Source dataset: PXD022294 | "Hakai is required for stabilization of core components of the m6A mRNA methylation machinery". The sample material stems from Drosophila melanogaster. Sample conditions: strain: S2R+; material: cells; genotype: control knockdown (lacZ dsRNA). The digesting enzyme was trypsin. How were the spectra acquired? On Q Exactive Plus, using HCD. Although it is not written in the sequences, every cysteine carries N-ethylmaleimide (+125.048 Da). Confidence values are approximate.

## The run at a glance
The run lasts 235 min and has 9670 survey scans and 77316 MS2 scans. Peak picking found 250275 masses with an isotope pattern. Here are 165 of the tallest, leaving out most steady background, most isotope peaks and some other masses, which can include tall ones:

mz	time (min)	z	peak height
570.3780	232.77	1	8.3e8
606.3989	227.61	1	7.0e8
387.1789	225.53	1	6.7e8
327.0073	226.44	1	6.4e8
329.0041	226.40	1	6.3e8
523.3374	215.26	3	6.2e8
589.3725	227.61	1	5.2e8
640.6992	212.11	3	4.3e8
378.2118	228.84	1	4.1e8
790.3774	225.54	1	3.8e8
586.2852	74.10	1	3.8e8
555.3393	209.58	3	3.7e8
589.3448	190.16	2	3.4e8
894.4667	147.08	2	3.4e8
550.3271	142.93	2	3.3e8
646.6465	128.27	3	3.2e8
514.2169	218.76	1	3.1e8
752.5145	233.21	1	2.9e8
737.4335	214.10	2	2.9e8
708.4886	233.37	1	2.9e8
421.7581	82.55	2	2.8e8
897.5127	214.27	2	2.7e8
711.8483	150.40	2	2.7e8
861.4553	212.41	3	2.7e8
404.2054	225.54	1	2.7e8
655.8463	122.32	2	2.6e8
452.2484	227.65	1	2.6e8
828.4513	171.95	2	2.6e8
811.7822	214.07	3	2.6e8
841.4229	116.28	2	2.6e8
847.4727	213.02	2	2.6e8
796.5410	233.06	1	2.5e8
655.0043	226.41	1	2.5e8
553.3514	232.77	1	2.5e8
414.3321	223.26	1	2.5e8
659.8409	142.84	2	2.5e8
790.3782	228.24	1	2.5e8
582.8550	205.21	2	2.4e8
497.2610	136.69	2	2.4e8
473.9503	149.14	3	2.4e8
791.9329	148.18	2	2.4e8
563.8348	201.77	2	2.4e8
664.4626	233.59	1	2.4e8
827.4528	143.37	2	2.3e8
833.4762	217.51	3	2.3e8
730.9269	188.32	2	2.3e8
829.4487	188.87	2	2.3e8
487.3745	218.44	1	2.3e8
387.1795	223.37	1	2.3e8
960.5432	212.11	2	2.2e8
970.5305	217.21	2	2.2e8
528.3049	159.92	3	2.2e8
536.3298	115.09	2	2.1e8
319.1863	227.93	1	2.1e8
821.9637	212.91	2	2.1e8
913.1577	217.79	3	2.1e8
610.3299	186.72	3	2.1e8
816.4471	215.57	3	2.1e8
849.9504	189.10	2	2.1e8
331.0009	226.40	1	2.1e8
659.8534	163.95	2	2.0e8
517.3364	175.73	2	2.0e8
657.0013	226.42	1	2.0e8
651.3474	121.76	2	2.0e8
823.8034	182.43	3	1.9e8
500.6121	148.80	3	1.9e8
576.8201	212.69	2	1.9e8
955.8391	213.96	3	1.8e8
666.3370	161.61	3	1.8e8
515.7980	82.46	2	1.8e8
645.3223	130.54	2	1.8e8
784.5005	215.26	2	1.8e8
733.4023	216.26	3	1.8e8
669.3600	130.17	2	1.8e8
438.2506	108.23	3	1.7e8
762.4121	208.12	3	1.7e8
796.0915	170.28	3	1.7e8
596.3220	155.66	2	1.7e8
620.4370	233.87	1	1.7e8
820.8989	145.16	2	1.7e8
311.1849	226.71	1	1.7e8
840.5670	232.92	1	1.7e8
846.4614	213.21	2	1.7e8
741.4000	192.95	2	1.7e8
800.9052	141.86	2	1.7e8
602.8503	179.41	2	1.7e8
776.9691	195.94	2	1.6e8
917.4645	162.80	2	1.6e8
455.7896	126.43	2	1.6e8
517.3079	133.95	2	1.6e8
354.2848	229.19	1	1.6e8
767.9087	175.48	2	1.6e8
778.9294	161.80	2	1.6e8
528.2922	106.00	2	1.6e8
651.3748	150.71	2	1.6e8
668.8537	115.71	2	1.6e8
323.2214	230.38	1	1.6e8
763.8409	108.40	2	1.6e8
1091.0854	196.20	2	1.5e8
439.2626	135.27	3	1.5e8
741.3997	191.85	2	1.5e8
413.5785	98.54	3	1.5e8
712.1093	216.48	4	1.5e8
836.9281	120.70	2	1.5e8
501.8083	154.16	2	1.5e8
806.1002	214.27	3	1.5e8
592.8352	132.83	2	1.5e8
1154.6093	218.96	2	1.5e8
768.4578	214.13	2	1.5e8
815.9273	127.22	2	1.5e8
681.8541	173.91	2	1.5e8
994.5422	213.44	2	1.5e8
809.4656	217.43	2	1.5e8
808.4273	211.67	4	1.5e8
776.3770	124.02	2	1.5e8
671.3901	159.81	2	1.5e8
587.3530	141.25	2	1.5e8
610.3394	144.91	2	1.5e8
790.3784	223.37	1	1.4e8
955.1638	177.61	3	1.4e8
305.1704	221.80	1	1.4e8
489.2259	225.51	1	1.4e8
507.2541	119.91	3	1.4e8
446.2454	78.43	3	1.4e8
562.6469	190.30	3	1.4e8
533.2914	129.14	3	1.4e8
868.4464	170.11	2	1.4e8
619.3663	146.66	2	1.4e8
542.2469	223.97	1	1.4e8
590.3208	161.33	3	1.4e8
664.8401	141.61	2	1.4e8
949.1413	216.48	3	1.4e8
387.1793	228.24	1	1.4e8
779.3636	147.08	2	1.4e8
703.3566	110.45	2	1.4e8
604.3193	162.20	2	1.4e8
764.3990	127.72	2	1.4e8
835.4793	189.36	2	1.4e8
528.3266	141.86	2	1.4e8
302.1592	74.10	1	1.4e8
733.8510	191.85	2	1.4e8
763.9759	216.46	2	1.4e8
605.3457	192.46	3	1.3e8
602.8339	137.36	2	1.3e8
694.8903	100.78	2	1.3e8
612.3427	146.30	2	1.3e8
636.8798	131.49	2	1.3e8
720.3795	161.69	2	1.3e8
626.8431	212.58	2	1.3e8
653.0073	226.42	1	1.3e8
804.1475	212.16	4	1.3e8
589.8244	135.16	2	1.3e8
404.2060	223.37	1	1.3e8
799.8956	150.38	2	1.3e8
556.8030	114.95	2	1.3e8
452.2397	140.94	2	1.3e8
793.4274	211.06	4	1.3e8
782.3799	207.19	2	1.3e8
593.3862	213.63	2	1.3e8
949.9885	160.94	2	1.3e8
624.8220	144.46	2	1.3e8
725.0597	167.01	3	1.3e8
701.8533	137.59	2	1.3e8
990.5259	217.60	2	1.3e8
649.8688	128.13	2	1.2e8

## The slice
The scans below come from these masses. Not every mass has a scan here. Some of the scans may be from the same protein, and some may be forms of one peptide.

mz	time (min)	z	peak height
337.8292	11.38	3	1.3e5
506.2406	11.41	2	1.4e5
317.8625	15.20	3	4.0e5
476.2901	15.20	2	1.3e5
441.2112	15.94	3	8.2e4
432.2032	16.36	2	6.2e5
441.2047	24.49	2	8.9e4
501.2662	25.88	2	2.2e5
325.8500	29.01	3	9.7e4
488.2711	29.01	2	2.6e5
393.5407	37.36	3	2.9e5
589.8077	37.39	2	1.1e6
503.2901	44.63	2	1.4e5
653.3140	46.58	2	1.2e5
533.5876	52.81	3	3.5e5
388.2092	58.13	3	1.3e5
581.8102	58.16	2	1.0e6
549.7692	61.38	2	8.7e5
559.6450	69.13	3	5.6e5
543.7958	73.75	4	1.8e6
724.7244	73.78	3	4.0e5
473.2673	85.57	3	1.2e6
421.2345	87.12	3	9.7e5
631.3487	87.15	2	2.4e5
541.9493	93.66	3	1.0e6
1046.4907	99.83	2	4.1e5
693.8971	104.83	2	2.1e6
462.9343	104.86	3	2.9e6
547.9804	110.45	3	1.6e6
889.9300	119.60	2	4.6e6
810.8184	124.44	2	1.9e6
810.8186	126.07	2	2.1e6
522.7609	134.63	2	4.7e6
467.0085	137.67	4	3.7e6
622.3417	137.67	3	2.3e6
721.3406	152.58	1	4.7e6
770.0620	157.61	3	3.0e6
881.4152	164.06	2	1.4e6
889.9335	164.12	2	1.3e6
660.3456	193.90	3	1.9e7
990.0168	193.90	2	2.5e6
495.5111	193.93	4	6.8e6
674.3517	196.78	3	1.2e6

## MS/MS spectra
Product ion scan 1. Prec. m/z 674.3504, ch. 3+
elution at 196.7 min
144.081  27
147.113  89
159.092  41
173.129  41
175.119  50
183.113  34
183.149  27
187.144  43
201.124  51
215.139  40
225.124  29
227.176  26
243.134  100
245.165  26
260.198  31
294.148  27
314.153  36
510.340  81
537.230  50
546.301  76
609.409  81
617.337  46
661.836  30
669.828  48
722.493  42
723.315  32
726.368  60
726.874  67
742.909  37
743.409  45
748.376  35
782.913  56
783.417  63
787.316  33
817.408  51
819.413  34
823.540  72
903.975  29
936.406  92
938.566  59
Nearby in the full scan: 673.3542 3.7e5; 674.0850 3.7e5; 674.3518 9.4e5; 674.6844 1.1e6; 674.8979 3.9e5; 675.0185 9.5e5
Annotated peaks:
147.11	y1
260.20	y2
187.14	y3^2+
510.34	y4
609.41	y5
722.49	y6
823.54	y7
938.57	y8
742.91	y13^2+
537.23	b4
936.41	b8
243.13	a2
215.14	internal TL
227.18	internal LL
743.41	y13^2+ iso1
Likeliest peptide: (ac)-DLEHPTSNFDTLVHLLK
Probability: 0.70
Close rivals: n/a

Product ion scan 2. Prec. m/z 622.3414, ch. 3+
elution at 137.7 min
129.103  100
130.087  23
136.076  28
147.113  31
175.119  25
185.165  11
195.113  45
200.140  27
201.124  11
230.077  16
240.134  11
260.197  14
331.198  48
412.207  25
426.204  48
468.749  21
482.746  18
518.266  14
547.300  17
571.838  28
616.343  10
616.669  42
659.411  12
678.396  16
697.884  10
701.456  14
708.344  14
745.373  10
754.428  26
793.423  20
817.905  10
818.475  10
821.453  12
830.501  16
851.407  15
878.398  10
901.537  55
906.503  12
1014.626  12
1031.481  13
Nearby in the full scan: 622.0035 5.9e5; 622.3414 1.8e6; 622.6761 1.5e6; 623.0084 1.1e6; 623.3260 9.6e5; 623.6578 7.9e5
Annotated peaks:
147.11	y1
260.20	y2
701.46	y6
830.50	y7
901.54	y8
1014.63	y9
697.88	y12^2+
754.43	y13^2+
818.48	y14^2+
230.08	b2
851.41	b7
426.20	b7^2+
482.75	b8^2+
518.27	b9^2+
129.10	y1-H2O
130.09	y1-NH3
616.34	prec-H2O^3+
616.67	prec-NH3^3+
Likeliest peptide: NDKLENHLAEAIEKLK
Probability: 0.99
Close rivals: n/a

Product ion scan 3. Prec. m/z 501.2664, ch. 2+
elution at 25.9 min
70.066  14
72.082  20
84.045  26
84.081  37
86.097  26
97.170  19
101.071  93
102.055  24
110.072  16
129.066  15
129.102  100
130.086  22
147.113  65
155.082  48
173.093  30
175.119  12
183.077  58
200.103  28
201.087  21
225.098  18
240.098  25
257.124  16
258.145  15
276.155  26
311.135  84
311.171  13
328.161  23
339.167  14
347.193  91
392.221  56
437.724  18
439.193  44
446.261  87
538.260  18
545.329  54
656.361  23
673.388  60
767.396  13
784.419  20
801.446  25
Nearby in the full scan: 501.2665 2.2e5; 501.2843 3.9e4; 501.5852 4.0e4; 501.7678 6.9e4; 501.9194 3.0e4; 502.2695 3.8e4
Annotated peaks:
147.11	y1
276.16	y2
347.19	y3
446.26	y4
545.33	y5
673.39	y6
801.45	y7
201.09	b2
129.10	y1-H2O
130.09	y1-NH3
258.15	y2-H2O
656.36	y6-NH3
784.42	y7-NH3
392.22	y7-H2O^2+
183.08	b2-H2O
311.14	b3-H2O
439.19	b4-H2O
538.26	b5-H2O
102.06	a1
173.09	a2
200.10	internal AQ
257.12	internal QQ
328.16	internal AQQ
72.08	imm(V)
84.05	imm(E-H2O)
84.08	imm(K-NH3)
101.07	imm(Q)
Likeliest peptide: EAQQVVAEK
Probability: 0.99
Close rivals: n/a

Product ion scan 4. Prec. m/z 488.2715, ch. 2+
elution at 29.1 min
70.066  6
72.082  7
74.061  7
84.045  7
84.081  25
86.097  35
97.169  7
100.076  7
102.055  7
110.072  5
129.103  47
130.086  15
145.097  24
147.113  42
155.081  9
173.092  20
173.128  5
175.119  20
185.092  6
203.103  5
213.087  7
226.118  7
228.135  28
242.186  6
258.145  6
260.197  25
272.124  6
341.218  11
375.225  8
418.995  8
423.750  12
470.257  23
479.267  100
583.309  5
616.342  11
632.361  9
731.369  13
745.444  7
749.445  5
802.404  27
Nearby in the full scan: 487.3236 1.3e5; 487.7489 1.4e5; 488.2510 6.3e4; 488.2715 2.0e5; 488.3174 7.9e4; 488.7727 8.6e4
Annotated peaks:
147.11	y1
375.23	y3
632.36	y5
745.44	y6
423.75	y7^2+
129.10	y1-H2O
130.09	y1-NH3
258.15	y2-H2O
213.09	b2-H2O
583.31	b5-H2O
102.06	a1
203.10	a2
479.27	prec-H2O^2+
242.19	internal LK
72.08	imm(V)
74.06	imm(T)
84.05	imm(E-H2O)
84.08	imm(K-NH3)
86.10	imm(L/I)
Likeliest peptide: ETLKEVEK
Probability: 0.99
Close rivals: n/a

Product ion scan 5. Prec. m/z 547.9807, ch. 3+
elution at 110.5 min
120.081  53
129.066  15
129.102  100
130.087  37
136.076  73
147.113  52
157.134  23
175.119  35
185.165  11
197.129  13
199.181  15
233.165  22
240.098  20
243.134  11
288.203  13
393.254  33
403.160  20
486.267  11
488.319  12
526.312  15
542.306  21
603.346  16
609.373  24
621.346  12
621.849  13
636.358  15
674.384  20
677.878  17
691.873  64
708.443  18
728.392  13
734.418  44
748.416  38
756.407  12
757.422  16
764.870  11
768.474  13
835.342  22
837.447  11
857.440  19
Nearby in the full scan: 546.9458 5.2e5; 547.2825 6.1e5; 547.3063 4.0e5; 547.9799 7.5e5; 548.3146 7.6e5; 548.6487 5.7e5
Annotated peaks:
147.11	y1
393.25	y6^2+
486.27	b4
728.39	b6
857.44	b7
691.87	b11^2+
748.42	b12^2+
129.10	y1-H2O
130.09	y1-NH3
768.47	y6-NH3
756.41	y12-NH3^2+
542.31	prec-NH3^3+
526.31	internal LRQQ
Likeliest peptide: LRSEIEELRQQLK
Probability: 0.90
Close rivals: n/a

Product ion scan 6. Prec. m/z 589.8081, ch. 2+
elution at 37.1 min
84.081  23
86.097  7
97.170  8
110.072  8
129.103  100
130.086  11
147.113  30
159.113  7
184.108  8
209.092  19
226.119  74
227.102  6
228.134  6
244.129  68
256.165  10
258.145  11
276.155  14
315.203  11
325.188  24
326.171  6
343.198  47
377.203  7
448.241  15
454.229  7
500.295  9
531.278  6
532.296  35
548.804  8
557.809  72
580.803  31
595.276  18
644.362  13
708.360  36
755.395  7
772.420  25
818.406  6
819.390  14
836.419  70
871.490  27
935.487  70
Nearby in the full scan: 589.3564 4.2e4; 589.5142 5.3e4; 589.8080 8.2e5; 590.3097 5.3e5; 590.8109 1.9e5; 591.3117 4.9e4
Annotated peaks:
147.11	y1
276.16	y2
377.20	y3
448.24	y4
595.28	y5
708.36	y6
836.42	y7
935.49	y8
532.30	y9^2+
244.13	b2
343.20	b3
129.10	y1-H2O
130.09	y1-NH3
258.15	y2-H2O
531.28	y5-CH4SO
644.36	y6-CH4SO
772.42	y7-CH4SO
818.41	y7-H2O
819.39	y7-NH3
871.49	y8-CH4SO
500.30	y9-CH4SO^2+
226.12	b2-H2O
227.10	b2-NH3
325.19	b3-H2O
326.17	b3-NH3
454.23	b4-NH3
315.20	a3
557.81	prec-CH4SO^2+
580.80	prec-H2O^2+
228.13	internal VQ
84.08	imm(K-NH3)
86.10	imm(L/I)
Likeliest peptide: DKVQLM(ox)ATEK
Probability: 0.99
Close rivals: n/a

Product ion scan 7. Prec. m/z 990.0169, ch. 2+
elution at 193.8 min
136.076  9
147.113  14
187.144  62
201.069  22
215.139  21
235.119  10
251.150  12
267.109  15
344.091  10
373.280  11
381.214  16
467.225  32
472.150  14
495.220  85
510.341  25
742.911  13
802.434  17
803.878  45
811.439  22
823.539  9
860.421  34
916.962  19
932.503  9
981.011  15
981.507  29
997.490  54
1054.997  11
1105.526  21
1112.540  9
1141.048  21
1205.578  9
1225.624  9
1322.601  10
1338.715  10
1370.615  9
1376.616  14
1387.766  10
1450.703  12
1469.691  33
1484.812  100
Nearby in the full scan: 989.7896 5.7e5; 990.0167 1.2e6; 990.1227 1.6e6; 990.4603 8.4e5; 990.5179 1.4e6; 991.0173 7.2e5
Annotated peaks:
147.11	y1
373.28	y3
510.34	y4
823.54	y7
1387.77	y12
1484.81	y13
742.91	y13^2+
811.44	y14^2+
932.50	y16^2+
495.22	b4
1370.62	b12
1469.69	b13
803.88	b14^2+
860.42	b15^2+
916.96	b16^2+
802.43	y14-H2O^2+
467.23	a4
981.01	prec-H2O^2+
981.51	prec-NH3^2+
187.14	internal TL-CO
215.14	internal TL
235.12	internal HP
251.15	internal HL
267.11	internal EH
Likeliest peptide: DLEHPTSNFDTLVHLLK
Probability: 0.99
Close rivals: n/a

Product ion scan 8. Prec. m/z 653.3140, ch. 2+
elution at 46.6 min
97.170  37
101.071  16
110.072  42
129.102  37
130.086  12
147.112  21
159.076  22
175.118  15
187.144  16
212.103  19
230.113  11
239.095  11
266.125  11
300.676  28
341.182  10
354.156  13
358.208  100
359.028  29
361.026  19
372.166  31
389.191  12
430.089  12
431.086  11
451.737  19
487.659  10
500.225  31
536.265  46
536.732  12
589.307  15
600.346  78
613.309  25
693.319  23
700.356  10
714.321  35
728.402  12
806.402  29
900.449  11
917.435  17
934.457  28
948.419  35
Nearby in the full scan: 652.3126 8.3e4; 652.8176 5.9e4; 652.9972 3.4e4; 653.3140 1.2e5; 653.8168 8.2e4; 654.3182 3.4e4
Annotated peaks:
147.11	y1
358.21	y3
693.32	y6
806.40	y7
934.46	y8
536.27	y9^2+
372.17	b3
500.23	b4
613.31	b5
948.42	b8
129.10	y1-H2O
130.09	y1-NH3
341.18	y3-NH3
917.44	y8-NH3
354.16	b3-H2O
212.10	internal PN
266.13	internal HQ
101.07	imm(Q)
110.07	imm(H)
Likeliest peptide: AYHQIYGDPNK
Probability: 0.99
Close rivals: n/a

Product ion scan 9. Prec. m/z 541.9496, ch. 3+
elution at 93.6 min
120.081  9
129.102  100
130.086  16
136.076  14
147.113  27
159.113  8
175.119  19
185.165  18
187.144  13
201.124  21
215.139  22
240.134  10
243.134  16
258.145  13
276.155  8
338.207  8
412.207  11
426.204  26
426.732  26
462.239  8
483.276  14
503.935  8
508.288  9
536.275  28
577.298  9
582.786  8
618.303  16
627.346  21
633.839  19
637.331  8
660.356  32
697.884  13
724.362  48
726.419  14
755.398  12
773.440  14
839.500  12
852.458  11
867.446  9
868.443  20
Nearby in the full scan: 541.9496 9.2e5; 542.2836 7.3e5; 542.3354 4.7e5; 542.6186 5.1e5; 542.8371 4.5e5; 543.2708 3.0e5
Compared with scan 2, this peptide measures about 241.18 Da lighter. Shared peaks include scan 2's b7^2+ and y1. Moved by the same mass, divided by the ion's charge: that scan's y8 to 660.36 (y6 here), y9 to 773.44 (y7 here), y12^2+ to 577.30 (y10^2+ here), y13^2+ to 633.84 (y11^2+ here), y14^2+ to 697.88 (y12^2+ here).
Annotated peaks:
147.11	y1
276.16	y2
660.36	y6
773.44	y7
577.30	y10^2+
633.84	y11^2+
697.88	y12^2+
755.40	y13^2+
503.94	y13^3+
426.20	b7^2+
582.79	b10^2+
618.30	b11^2+
129.10	y1-H2O
130.09	y1-NH3
258.15	y2-H2O
536.28	prec-NH3^3+
Likeliest peptide: NDKLENHLAEAIEK
Probability: 0.99
Close rivals: n/a

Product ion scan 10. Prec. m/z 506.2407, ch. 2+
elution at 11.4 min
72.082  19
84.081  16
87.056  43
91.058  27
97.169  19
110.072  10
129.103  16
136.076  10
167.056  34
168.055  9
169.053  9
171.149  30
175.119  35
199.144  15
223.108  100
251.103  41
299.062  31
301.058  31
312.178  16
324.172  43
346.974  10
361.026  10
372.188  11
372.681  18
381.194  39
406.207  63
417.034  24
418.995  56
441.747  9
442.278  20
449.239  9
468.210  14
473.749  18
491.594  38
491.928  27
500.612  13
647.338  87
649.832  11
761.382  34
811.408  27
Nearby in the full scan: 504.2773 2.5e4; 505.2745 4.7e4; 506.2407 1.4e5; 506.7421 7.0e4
Annotated peaks:
175.12	y1
312.18	y2
449.24	y3
647.34	y5
324.17	y5^2+
761.38	y6
381.19	y6^2+
251.10	b2
372.19	y6-H2O^2+
372.68	y6-NH3^2+
223.11	a2
87.06	imm(N)
110.07	imm(H)
136.08	imm(Y)
Likeliest peptide: SYNPTHHR
Probability: 0.99
Close rivals: n/a

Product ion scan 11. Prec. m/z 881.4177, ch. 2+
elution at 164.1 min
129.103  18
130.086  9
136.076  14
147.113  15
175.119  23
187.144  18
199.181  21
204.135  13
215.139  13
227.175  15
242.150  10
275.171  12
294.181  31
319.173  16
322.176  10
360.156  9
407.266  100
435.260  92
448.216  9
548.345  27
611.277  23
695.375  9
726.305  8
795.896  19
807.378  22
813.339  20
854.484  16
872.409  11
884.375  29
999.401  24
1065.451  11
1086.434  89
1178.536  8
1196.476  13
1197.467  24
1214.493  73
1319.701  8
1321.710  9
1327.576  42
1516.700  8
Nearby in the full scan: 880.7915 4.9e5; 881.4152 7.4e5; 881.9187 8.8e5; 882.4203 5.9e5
Annotated peaks:
175.12	y1
319.17	y3
448.22	y4
611.28	y5
726.31	y6
813.34	y7
884.38	y8
999.40	y9
1086.43	y10
1214.49	y11
1327.58	y12
322.18	b3
435.26	b4
548.35	b5
1196.48	y11-H2O
1197.47	y11-NH3
294.18	a3
407.27	a4
872.41	prec-H2O^2+
199.18	internal LL-CO
227.18	internal LL
242.15	internal LQ
136.08	imm(Y)
Likeliest peptide: (pyro)-QPLLLQSDASDYEGSR
Probability: 0.99
Close rivals: n/a

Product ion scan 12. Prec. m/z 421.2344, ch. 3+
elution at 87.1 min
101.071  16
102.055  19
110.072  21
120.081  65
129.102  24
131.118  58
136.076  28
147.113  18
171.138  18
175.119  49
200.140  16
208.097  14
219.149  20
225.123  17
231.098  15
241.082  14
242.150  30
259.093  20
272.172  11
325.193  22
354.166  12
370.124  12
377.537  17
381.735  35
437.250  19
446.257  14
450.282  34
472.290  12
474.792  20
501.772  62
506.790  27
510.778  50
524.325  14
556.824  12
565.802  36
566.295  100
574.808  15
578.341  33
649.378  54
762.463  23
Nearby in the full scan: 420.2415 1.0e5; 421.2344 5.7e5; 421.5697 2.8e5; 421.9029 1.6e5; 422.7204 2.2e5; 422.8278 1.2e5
Annotated peaks:
175.12	y1
450.28	y3
578.34	y4
649.38	y5
325.19	y5^2+
762.46	y6
381.74	y6^2+
446.26	y7^2+
510.78	y8^2+
574.81	y9^2+
242.15	b2
437.25	y7-H2O^2+
501.77	y8-H2O^2+
565.80	y9-H2O^2+
566.30	y9-NH3^2+
225.12	b2-NH3
354.17	b3-NH3
231.10	internal EE-CO
241.08	internal EE-H2O
259.09	internal EE
101.07	imm(Q)
102.06	imm(E)
120.08	imm(F)
Likeliest peptide: LQEELAQFKR
Probability: 0.99
Close rivals: n/a

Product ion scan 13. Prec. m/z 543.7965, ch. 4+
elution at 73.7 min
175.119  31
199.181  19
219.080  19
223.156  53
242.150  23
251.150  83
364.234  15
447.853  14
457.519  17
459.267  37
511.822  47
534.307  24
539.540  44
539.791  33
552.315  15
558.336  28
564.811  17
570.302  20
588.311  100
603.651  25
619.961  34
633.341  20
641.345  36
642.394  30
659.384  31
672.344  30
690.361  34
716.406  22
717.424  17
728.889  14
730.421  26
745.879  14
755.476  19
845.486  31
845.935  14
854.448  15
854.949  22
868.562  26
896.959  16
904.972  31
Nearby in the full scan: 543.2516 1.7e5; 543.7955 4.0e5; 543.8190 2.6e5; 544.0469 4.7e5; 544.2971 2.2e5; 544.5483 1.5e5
Annotated peaks:
175.12	y1
588.31	y5
716.41	y6
564.81	y10^2+
633.34	y11^2+
690.36	y12^2+
854.45	y15^2+
904.97	y16^2+
603.65	y16^3+
641.35	y17^3+
251.15	b2
364.23	b3
552.32	b5
672.34	b12^2+
728.89	b13^2+
570.30	y5-H2O
745.88	y13-NH3^2+
845.94	y15-NH3^2+
534.31	b5-H2O
223.16	a2
539.54	prec-NH3^4+
242.15	internal LQ
539.79	prec-NH3^4+ iso1
854.95	y15^2+ iso1
Likeliest peptide: HLITSLQNHNGQLKGEVQR
Probability: 0.98
Close rivals: n/a

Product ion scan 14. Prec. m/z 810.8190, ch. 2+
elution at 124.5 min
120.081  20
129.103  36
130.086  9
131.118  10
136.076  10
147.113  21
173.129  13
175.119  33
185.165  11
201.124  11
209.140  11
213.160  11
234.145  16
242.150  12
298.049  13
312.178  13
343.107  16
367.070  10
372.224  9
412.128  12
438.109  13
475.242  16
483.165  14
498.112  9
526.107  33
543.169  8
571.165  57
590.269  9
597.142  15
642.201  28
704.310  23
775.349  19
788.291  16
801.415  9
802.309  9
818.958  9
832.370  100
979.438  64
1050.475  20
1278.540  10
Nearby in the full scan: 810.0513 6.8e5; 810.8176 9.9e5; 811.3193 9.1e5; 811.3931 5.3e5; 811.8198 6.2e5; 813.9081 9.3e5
Annotated peaks:
175.12	y1
312.18	y2
475.24	y3
590.27	y4
704.31	y5
775.35	y6
832.37	y7
979.44	y8
1050.48	y9
1278.54	y10
343.11	b2
571.17	b3
642.20	b4
543.17	a3
802.31	prec-NH3^2+
120.08	imm(F)
136.08	imm(Y)
Likeliest peptide: CNCAFGANDYHR
Probability: 0.99
Close rivals: n/a

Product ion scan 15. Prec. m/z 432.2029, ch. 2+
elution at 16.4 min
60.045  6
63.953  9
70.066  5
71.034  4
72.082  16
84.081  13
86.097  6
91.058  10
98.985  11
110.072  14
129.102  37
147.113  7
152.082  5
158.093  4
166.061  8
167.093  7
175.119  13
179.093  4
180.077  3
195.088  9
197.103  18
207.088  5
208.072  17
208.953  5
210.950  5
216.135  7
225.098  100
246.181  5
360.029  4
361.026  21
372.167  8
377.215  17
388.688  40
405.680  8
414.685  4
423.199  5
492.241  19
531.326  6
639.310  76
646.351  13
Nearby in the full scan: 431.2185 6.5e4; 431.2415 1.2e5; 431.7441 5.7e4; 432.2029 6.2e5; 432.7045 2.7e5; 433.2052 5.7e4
Annotated peaks:
175.12	y1
377.22	y3
492.24	y4
639.31	y5
388.69	y6^2+
225.10	b2
372.17	b3
158.09	y1-NH3
207.09	b2-H2O
60.05	a1
197.10	a2
423.20	prec-H2O^2+
110.07	imm(H)
Likeliest peptide: SHFDTTR
Probability: 0.99
Close rivals: n/a

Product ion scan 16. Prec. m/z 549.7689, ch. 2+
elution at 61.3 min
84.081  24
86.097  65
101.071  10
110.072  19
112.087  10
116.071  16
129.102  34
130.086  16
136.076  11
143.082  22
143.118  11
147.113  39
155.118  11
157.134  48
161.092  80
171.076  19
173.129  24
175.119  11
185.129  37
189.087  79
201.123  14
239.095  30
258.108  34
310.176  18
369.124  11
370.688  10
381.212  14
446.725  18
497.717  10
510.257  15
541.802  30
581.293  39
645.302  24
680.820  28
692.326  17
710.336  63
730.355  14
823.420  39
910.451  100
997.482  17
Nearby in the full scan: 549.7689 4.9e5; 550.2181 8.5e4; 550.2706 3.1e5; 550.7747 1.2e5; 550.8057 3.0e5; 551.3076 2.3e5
Annotated peaks:
147.11	y1
310.18	y2
381.21	y3
510.26	y4
581.29	y5
710.34	y6
823.42	y7
910.45	y8
997.48	y9
189.09	b2
129.10	y1-H2O
130.09	y1-NH3
692.33	y6-H2O
446.73	y8-H2O^2+
171.08	b2-H2O
258.11	b3-H2O
161.09	a2
173.13	internal SL-CO
201.12	internal SL
84.08	imm(K-NH3)
86.10	imm(L/I)
136.08	imm(Y)
Likeliest peptide: TSSLEAEAYK
Probability: 0.99
Close rivals: n/a

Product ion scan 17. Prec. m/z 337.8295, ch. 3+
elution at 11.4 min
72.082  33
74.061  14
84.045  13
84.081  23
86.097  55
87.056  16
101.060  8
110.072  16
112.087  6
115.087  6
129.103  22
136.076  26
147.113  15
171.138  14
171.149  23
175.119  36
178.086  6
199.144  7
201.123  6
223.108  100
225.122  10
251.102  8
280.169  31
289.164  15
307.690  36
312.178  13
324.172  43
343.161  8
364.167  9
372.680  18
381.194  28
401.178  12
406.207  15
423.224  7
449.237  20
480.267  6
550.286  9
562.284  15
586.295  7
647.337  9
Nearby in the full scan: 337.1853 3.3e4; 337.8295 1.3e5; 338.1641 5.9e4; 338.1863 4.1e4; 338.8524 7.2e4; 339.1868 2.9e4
The same neutral mass as scan 10, in a different charge state and at about the same time. Shared peaks include that scan's b2, y1, y2, y3, y5, y5^2+ and y6^2+.
Annotated peaks:
175.12	y1
312.18	y2
449.24	y3
225.12	y3^2+
550.29	y4
647.34	y5
324.17	y5^2+
381.19	y6^2+
251.10	b2
372.68	y6-NH3^2+
223.11	a2
74.06	imm(T)
87.06	imm(N)
110.07	imm(H)
112.09	imm(R-NH3)
136.08	imm(Y)
Likeliest peptide: SYNPTHHR
Probability: 0.99
Close rivals: n/a

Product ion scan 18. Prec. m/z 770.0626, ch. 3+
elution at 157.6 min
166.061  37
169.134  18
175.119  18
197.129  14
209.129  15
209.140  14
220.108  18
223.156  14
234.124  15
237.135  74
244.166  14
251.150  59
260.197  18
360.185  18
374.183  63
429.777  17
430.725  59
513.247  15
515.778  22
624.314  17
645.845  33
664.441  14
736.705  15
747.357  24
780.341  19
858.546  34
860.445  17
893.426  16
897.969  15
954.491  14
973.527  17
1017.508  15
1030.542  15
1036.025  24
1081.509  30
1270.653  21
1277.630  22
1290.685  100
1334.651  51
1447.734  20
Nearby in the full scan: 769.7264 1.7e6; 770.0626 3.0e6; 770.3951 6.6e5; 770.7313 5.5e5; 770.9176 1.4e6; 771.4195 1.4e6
Annotated peaks:
260.20	y2
780.34	y6
893.43	y7
1081.51	y9
1277.63	y11
1334.65	y12
1447.73	y13
897.97	y16^2+
1036.03	y18^2+
736.71	y19^3+
237.14	b2
513.25	b4
747.36	b6
374.18	b6^2+
860.45	b7
430.73	b7^2+
973.53	b8
1030.54	b9
515.78	b9^2+
1017.51	y9-CH4SO
1270.65	y12-CH4SO
209.14	a2
169.13	internal PV-CO
197.13	internal PV
223.16	internal HL-CO
251.15	internal HL
Likeliest peptide: VHFEPHLIGPVSTLEEM(ox)DIK at M+1
Probability: 0.99
Close rivals: n/a

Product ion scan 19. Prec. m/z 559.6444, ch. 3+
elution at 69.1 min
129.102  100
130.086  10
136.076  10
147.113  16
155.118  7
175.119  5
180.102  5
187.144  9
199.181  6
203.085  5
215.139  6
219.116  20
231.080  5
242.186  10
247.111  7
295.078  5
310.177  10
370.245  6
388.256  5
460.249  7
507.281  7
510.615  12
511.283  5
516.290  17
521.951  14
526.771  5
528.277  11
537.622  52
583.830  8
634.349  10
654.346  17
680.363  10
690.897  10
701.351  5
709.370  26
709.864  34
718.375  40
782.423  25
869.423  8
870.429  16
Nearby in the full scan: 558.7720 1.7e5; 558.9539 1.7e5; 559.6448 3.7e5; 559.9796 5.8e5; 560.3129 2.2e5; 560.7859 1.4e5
Annotated peaks:
147.11	y1
388.26	y3
680.36	y5
654.35	y10^2+
718.38	y11^2+
782.42	y12^2+
521.95	y12^3+
242.19	b2
370.25	b3
129.10	y1-H2O
130.09	y1-NH3
460.25	y7-NH3^2+
709.37	y11-H2O^2+
709.86	y11-NH3^2+
136.08	imm(Y)
Likeliest peptide: IKQLEEQKYELQK
Probability: 0.99
Close rivals: n/a

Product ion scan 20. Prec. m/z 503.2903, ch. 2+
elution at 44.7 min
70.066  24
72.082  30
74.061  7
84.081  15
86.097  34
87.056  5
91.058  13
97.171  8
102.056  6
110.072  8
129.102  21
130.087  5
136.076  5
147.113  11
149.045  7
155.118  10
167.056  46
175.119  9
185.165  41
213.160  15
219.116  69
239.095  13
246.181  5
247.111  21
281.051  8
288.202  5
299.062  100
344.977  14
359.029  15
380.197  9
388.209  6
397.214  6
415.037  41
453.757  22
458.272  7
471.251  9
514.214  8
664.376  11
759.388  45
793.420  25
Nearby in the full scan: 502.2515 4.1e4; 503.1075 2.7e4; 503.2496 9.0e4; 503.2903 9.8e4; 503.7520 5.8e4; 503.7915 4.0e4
Annotated peaks:
147.11	y1
664.38	y5
793.42	y6
397.21	y6^2+
453.76	y7^2+
213.16	b2
129.10	y1-H2O
130.09	y1-NH3
388.21	y6-H2O^2+
185.17	a2
72.08	imm(V)
84.08	imm(K-NH3)
86.10	imm(L/I)
87.06	imm(N)
102.06	imm(E)
Likeliest peptide: VLEFQNKK
Probability: 0.98
Close rivals: n/a

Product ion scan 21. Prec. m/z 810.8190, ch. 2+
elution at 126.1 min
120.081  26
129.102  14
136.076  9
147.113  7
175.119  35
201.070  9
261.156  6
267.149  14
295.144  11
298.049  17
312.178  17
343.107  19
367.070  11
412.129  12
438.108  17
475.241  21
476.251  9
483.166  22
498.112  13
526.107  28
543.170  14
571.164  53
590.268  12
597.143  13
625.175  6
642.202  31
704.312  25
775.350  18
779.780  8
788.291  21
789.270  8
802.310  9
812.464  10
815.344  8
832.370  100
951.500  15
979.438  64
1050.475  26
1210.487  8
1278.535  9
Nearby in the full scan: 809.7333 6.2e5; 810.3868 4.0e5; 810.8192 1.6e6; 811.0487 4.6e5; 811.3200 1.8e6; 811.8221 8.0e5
Same precursor as scan 14, but 2 min later. The peaks in common include that scan's y3, y4, y5, y6, y7, y8, y9 and y10.
Annotated peaks:
175.12	y1
312.18	y2
475.24	y3
590.27	y4
704.31	y5
775.35	y6
832.37	y7
979.44	y8
1050.48	y9
1278.54	y10
343.11	b2
571.16	b3
642.20	b4
789.27	b5
815.34	y7-NH3
625.18	b4-NH3
201.07	a1
543.17	a3
802.31	prec-NH3^2+
120.08	imm(F)
136.08	imm(Y)
Likeliest peptide: CNCAFGANDYHR
Probability: 0.99
Close rivals: n/a

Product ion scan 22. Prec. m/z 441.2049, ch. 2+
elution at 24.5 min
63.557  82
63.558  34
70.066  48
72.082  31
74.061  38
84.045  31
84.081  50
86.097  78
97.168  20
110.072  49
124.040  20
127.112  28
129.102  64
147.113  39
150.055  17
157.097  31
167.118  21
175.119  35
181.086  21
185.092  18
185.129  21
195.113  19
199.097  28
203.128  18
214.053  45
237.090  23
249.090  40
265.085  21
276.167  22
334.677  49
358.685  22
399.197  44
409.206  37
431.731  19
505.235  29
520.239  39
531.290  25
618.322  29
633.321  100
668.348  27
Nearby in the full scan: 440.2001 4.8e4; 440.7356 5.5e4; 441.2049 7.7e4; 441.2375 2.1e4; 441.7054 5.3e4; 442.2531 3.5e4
Annotated peaks:
175.12	y1
276.17	y2
520.24	y4
633.32	y5
249.09	b2
185.09	b2-CH4SO
74.06	a1
409.21	prec-CH4SO^2+
84.05	imm(E-H2O)
86.10	imm(L/I)
Likeliest peptide: TM(ox)LDETR
Probability: 0.98
Close rivals: n/a

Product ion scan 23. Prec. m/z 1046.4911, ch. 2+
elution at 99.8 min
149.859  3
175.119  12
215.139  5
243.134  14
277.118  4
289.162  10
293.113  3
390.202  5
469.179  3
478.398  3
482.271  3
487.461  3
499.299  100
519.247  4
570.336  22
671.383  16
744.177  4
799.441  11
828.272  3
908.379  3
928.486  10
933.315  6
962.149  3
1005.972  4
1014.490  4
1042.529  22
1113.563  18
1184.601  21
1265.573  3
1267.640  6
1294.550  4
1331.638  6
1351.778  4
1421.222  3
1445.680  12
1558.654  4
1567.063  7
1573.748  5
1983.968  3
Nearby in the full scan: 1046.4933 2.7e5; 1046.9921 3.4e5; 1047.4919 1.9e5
Annotated peaks:
175.12	y1
289.16	y2
499.30	y4
570.34	y5
671.38	y6
799.44	y7
928.49	y8
1042.53	y9
1113.56	y10
1184.60	y11
1331.64	y12
1445.68	y13
1573.75	y14
243.13	b2
390.20	b3
519.25	b4
908.38	b7
482.27	y4-NH3
1267.64	y12-CH4SO
215.14	a2
1014.49	prec-CH4SO^2+
277.12	internal EF
Likeliest peptide: IEFEQNM(ox)AANEQTAPINR
Probability: 0.99
Close rivals: n/a

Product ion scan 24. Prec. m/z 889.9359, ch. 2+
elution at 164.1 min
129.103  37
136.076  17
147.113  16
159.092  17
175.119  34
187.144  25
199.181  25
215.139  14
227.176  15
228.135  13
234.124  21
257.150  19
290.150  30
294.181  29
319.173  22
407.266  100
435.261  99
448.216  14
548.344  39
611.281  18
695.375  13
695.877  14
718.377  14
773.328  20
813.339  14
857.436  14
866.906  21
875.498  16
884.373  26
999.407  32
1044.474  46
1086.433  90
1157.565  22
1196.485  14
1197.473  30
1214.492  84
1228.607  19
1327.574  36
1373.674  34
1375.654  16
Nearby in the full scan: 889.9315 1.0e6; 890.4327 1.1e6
Compared with scan 11, this peptide measures about 17.04 Da heavier. Shared peaks include scan 11's y4, y5, y7, y8, y9, y10, y11 and y12.
Annotated peaks:
175.12	y1
319.17	y3
448.22	y4
611.28	y5
813.34	y7
884.37	y8
999.41	y9
1086.43	y10
1214.49	y11
1327.57	y12
1196.49	y11-H2O
1197.47	y11-NH3
435.26	b4-NH3
548.34	b5-NH3
199.18	internal LL-CO
227.18	internal LL
136.08	imm(Y)
Likeliest peptide: QPLLLQSDASDYEGSR
Probability: 0.90
Close rivals: n/a

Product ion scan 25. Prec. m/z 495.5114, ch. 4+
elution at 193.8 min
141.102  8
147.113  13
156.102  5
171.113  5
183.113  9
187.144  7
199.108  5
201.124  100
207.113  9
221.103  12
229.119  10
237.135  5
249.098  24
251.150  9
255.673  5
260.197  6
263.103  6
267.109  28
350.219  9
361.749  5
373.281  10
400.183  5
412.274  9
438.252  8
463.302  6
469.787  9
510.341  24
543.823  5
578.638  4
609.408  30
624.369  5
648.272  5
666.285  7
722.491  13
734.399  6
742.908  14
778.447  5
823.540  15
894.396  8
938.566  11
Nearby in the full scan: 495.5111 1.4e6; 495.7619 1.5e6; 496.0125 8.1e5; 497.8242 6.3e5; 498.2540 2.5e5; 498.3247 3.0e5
Same neutral mass as scan 7, in a different charge state and at about the same time. Recurring here: scan 7's y1, y3, y4, y7 and y13^2+.
Annotated peaks:
147.11	y1
260.20	y2
373.28	y3
187.14	y3^2+
510.34	y4
255.67	y4^2+
609.41	y5
722.49	y6
361.75	y6^2+
823.54	y7
412.27	y7^2+
938.57	y8
469.79	y8^2+
742.91	y13^2+
229.12	b2
894.40	b8
734.40	y13-NH3^2+
201.12	a2
171.11	internal PT-CO
199.11	internal PT
237.14	internal VH
249.10	internal EH-H2O
251.15	internal HL
263.10	internal FD
267.11	internal EH
350.22	internal LVH
400.18	internal PTSN
463.30	internal LVHL
Likeliest peptide: DLEHPTSNFDTLVHLLK
Probability: 0.99
Close rivals: n/a

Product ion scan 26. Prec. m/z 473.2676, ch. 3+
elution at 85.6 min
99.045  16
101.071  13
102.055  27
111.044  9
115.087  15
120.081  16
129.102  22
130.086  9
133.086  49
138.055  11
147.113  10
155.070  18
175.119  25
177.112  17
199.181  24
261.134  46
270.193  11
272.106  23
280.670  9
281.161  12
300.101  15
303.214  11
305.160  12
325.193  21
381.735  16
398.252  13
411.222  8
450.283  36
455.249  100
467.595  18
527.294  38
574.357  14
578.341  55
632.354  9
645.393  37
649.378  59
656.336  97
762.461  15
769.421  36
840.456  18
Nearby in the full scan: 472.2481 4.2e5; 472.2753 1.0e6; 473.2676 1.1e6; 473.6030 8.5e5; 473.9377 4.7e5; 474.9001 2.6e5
Relative to scan 12, this peptide measures about 156.10 Da heavier. Recurring here: scan 12's y1, y3, y4, y5, y5^2+, y6 and y6^2+. Moved by the same mass: scan 12's b2 to 398.25 (b3 here).
Annotated peaks:
175.12	y1
303.21	y2
450.28	y3
578.34	y4
649.38	y5
325.19	y5^2+
762.46	y6
381.74	y6^2+
270.19	b2
398.25	b3
527.29	b4
656.34	b5
769.42	b6
840.46	b7
281.16	y4-NH3^2+
632.35	y5-NH3
467.60	prec-NH3^3+
101.07	imm(Q)
102.06	imm(E)
120.08	imm(F)
Likeliest peptide: RLQEELAQFKR
Probability: 0.99
Close rivals: n/a

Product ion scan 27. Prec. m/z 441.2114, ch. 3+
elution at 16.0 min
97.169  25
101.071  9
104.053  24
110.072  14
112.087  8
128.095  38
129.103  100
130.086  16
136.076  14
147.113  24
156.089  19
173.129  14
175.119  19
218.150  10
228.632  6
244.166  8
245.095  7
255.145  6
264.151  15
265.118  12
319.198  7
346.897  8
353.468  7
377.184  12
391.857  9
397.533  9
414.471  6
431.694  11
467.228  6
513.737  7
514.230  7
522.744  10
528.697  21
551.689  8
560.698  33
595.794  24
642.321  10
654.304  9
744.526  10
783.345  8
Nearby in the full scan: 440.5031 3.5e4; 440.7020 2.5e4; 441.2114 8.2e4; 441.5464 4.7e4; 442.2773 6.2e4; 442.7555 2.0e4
Annotated peaks:
147.11	y1
218.15	y2
319.20	y3
228.63	y4^2+
264.15	y5^2+
642.32	y6
467.23	y8^2+
595.79	y10^2+
397.53	y10^3+
129.10	y1-H2O
130.09	y1-NH3
255.15	y5-H2O^2+
377.18	y7-NH3^2+
522.74	y9-H2O^2+
101.07	imm(Q)
104.05	imm(M)
110.07	imm(H)
136.08	imm(Y)
Likeliest peptide: MKEYQDAHTAK
Probability: 0.99
Close rivals: n/a

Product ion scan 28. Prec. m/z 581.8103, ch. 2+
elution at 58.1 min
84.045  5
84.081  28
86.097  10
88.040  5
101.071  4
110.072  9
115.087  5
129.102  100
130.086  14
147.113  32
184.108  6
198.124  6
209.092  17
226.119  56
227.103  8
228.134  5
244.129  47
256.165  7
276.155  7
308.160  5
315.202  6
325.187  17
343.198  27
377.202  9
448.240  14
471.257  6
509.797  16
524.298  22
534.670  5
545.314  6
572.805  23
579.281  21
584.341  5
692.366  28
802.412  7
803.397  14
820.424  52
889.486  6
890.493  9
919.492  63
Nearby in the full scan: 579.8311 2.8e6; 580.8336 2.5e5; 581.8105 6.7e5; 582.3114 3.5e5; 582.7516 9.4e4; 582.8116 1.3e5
Against scan 6, the neutral mass is about 16.00 Da lighter. Shared peaks include that scan's b2, b3, y1, y2, y3 and y4. Moved by the same mass, divided by the ion's charge: scan 6's y5 to 579.28, y6 to 692.37, y7 to 820.42, y8 to 919.49, y9^2+ to 524.30.
Annotated peaks:
147.11	y1
276.16	y2
377.20	y3
448.24	y4
579.28	y5
692.37	y6
820.42	y7
919.49	y8
524.30	y9^2+
244.13	b2
343.20	b3
471.26	b4
584.34	b5
129.10	y1-H2O
130.09	y1-NH3
802.41	y7-H2O
803.40	y7-NH3
226.12	b2-H2O
227.10	b2-NH3
325.19	b3-H2O
88.04	a1
315.20	a3
572.81	prec-H2O^2+
228.13	internal VQ
84.05	imm(E-H2O)
84.08	imm(K-NH3)
86.10	imm(L/I)
101.07	imm(Q)
Likeliest peptide: DKVQLMATEK
Probability: 0.99
Close rivals: n/a

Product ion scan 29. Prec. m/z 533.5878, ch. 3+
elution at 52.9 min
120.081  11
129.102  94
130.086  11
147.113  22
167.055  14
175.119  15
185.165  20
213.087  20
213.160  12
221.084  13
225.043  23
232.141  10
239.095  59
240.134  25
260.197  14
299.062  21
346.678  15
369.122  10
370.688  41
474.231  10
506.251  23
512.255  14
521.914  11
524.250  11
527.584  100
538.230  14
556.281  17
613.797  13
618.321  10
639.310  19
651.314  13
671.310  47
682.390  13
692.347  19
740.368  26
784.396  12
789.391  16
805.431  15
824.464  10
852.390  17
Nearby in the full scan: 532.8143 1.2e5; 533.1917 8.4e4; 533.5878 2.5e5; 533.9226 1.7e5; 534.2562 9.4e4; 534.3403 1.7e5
Annotated peaks:
175.12	y1
538.23	y4
651.31	y5
556.28	y9^2+
613.80	y10^2+
671.31	y11^2+
474.23	y4-CH4SO
512.26	y8-NH3^2+
639.31	y11-CH4SO^2+
240.13	b2-H2O
527.58	prec-H2O^3+
120.08	imm(F)
Likeliest peptide: EKDDANFKLM(ox)SER
Probability: 0.99
Close rivals: n/a

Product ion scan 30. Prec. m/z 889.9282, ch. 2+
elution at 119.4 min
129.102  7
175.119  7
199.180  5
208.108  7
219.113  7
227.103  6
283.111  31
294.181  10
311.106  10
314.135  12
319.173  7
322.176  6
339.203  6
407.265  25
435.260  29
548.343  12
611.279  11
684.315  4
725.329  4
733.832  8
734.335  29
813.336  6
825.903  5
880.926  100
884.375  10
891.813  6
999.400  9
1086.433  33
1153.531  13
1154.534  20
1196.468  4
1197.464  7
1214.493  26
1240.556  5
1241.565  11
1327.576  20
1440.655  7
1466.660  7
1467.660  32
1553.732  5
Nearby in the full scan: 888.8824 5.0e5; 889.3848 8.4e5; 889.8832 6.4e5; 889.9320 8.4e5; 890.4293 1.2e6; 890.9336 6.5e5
Same precursor as scan 24, but 45 min earlier. Recurring here: that scan's y3, y5, y7, y8, y9, y10, y11 and y12.
Annotated peaks:
175.12	y1
319.17	y3
611.28	y5
813.34	y7
884.38	y8
999.40	y9
1086.43	y10
1214.49	y11
1327.58	y12
1440.66	y13
1553.73	y14
825.90	y15^2+
339.20	b3
1197.46	y11-NH3
208.11	b2-H2O
322.18	b3-NH3
435.26	b4-NH3
548.34	b5-NH3
880.93	prec-H2O^2+
Likeliest peptide: QPLLLQSDASDYEGSR
Probability: 0.99
Close rivals: n/a

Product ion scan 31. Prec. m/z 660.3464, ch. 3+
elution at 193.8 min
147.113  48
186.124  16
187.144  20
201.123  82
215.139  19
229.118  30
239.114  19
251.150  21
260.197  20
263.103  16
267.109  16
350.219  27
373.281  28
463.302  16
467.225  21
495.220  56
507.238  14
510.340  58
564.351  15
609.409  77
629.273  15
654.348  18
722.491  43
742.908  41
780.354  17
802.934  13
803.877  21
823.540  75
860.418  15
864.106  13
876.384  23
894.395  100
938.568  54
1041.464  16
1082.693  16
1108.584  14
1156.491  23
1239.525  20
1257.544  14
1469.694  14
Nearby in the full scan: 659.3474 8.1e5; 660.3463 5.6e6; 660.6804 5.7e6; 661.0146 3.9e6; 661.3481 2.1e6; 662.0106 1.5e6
Same neutral mass as scan 25, at another charge and at about the same time. The peaks in common include scan 25's y3, y3^2+, y4, y5, y6, y7, y8 and y13^2+.
Annotated peaks:
147.11	y1
260.20	y2
373.28	y3
187.14	y3^2+
510.34	y4
609.41	y5
722.49	y6
823.54	y7
938.57	y8
742.91	y13^2+
229.12	b2
495.22	b4
780.35	b7
894.40	b8
1041.46	b9
1156.49	b10
1257.54	b11
629.27	b11^2+
1469.69	b13
803.88	b14^2+
860.42	b15^2+
876.38	b8-H2O
1239.53	b11-H2O
201.12	a2
467.23	a4
654.35	prec-H2O^3+
215.14	internal TL
239.11	internal EH-CO
251.15	internal HL
263.10	internal FD
267.11	internal EH
350.22	internal LVH
463.30	internal LVHL
Likeliest peptide: DLEHPTSNFDTLVHLLK
Probability: 0.99
Close rivals: n/a

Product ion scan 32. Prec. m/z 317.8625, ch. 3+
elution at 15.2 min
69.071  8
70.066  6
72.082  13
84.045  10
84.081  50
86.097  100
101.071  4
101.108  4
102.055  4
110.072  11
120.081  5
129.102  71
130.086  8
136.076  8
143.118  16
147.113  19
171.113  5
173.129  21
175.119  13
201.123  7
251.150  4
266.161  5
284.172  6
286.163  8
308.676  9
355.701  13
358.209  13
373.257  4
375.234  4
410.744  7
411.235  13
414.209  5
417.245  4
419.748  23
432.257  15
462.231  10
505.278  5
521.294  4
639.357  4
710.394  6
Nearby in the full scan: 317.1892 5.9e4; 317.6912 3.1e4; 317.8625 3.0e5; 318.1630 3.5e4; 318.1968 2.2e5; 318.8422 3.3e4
Annotated peaks:
147.11	y1
284.17	y2
639.36	y5
710.39	y6
355.70	y6^2+
419.75	y7^2+
129.10	y1-H2O
130.09	y1-NH3
266.16	y2-H2O
411.24	y7-NH3^2+
84.05	imm(Q-NH3)
84.08	imm(K-NH3)
86.10	imm(L/I)
101.07	imm(Q)
101.11	imm(K)
110.07	imm(H)
Likeliest peptide: IKANQLHK
Probability: 0.99
Close rivals: n/a

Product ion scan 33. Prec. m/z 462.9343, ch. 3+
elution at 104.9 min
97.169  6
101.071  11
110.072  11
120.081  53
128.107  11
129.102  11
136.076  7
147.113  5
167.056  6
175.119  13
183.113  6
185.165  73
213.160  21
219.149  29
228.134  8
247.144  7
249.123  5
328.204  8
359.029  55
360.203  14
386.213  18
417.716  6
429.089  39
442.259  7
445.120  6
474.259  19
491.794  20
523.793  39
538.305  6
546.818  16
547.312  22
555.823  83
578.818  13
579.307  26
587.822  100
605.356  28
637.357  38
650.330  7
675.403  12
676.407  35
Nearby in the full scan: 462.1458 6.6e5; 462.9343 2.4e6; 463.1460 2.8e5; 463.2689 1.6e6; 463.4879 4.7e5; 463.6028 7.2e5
Annotated peaks:
175.12	y1
360.20	y5^2+
417.72	y6^2+
474.26	y7^2+
523.79	y8^2+
587.82	y9^2+
637.36	y10^2+
213.16	b2
386.21	y3-CH4SO
328.20	y5-CH4SO^2+
442.26	y7-CH4SO^2+
491.79	y8-CH4SO^2+
555.82	y9-CH4SO^2+
578.82	y9-H2O^2+
579.31	y9-NH3^2+
605.36	y10-CH4SO^2+
185.17	a2
228.13	internal VQ
101.07	imm(Q)
Likeliest peptide: IVQVIDRLM(ox)QR
Probability: 0.99
Close rivals: n/a

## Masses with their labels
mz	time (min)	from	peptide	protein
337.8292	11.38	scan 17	SYNPTHHR	SD03414p (E8NH21)
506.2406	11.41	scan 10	SYNPTHHR	SD03414p (E8NH21)
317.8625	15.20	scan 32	IKANQLHK	Bre1
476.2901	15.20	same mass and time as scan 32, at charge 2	IKANQLHK	Bre1
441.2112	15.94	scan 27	MKEYQDAHTAK	Bre1
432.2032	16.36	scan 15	SHFDTTR	SD03414p (E8NH21)
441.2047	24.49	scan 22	TM(ox)LDETR	Bre1
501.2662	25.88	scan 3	EAQQVVAEK	Bre1
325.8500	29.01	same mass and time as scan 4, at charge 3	ETLKEVEK	Bre1
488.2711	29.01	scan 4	ETLKEVEK	Bre1
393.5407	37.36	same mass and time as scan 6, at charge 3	DKVQLM(ox)ATEK	Bre1
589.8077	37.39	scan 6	DKVQLM(ox)ATEK	Bre1
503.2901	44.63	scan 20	VLEFQNKK	Bre1
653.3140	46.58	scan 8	AYHQIYGDPNK	Bre1
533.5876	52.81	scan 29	EKDDANFKLM(ox)SER	Bre1
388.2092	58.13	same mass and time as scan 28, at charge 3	DKVQLMATEK	Bre1
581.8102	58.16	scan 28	DKVQLMATEK	Bre1
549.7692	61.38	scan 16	TSSLEAEAYK	Bre1
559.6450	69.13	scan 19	IKQLEEQKYELQK	Bre1
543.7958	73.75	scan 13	HLITSLQNHNGQLKGEVQR	Bre1
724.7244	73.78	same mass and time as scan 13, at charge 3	HLITSLQNHNGQLKGEVQR	Bre1
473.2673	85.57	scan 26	RLQEELAQFKR	Bre1
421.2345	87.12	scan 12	LQEELAQFKR	Bre1
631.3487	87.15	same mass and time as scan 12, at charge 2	LQEELAQFKR	Bre1
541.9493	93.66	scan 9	NDKLENHLAEAIEK	Bre1
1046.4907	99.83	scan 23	IEFEQNM(ox)AANEQTAPINR	Bre1
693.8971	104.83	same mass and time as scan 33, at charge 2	IVQVIDRLM(ox)QR	Bre1
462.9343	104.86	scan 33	IVQVIDRLM(ox)QR	Bre1
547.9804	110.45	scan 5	LRSEIEELRQQLK	Bre1
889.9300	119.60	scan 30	QPLLLQSDASDYEGSR	SD03414p (E8NH21)
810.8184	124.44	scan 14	CNCAFGANDYHR	Bre1
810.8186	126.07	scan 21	CNCAFGANDYHR	Bre1
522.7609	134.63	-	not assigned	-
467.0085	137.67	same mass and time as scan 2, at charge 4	NDKLENHLAEAIEKLK	Bre1
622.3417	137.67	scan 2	NDKLENHLAEAIEKLK	Bre1
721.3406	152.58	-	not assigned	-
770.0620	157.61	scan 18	VHFEPHLIGPVSTLEEM(ox)DIK at M+1	Bre1
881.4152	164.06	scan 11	(pyro)-QPLLLQSDASDYEGSR	SD03414p (E8NH21)
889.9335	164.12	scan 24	QPLLLQSDASDYEGSR	SD03414p (E8NH21)
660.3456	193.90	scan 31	DLEHPTSNFDTLVHLLK	SD03414p (E8NH21)
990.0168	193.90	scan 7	DLEHPTSNFDTLVHLLK	SD03414p (E8NH21)
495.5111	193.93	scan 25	DLEHPTSNFDTLVHLLK	SD03414p (E8NH21)
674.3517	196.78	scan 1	(ac)-DLEHPTSNFDTLVHLLK (uncertain)	SD03414p (E8NH21), if the peptide is right

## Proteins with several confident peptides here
- Scans 2, 3, 4, 5, 6, 8, 9, 12, 13, 14, 16, 18, 19, 20, 21, 22, 23, 26, 27, 28, 29, 32 and 33: 21 peptides of E3 ubiquitin-protein ligase Bre1 (Bre1, Q9VRP9). These scans cover residues 29-56, 160-170, 255-265, 290-316, 371-378, 416-422, 473-490, 494-512, 704-713, 715-727, 749-761, 823-843, 928-946, 949-959 and 1029-1040 of its 1044 residues.
- Scans 7, 10, 11, 15, 17, 24, 25, 30 and 31: 4 peptides of SD03414p (CG13384-RF, E8NH21). These scans cover residues 50-65, 107-131 and 424-430 of its 528 residues. Scan 1 may belong here too.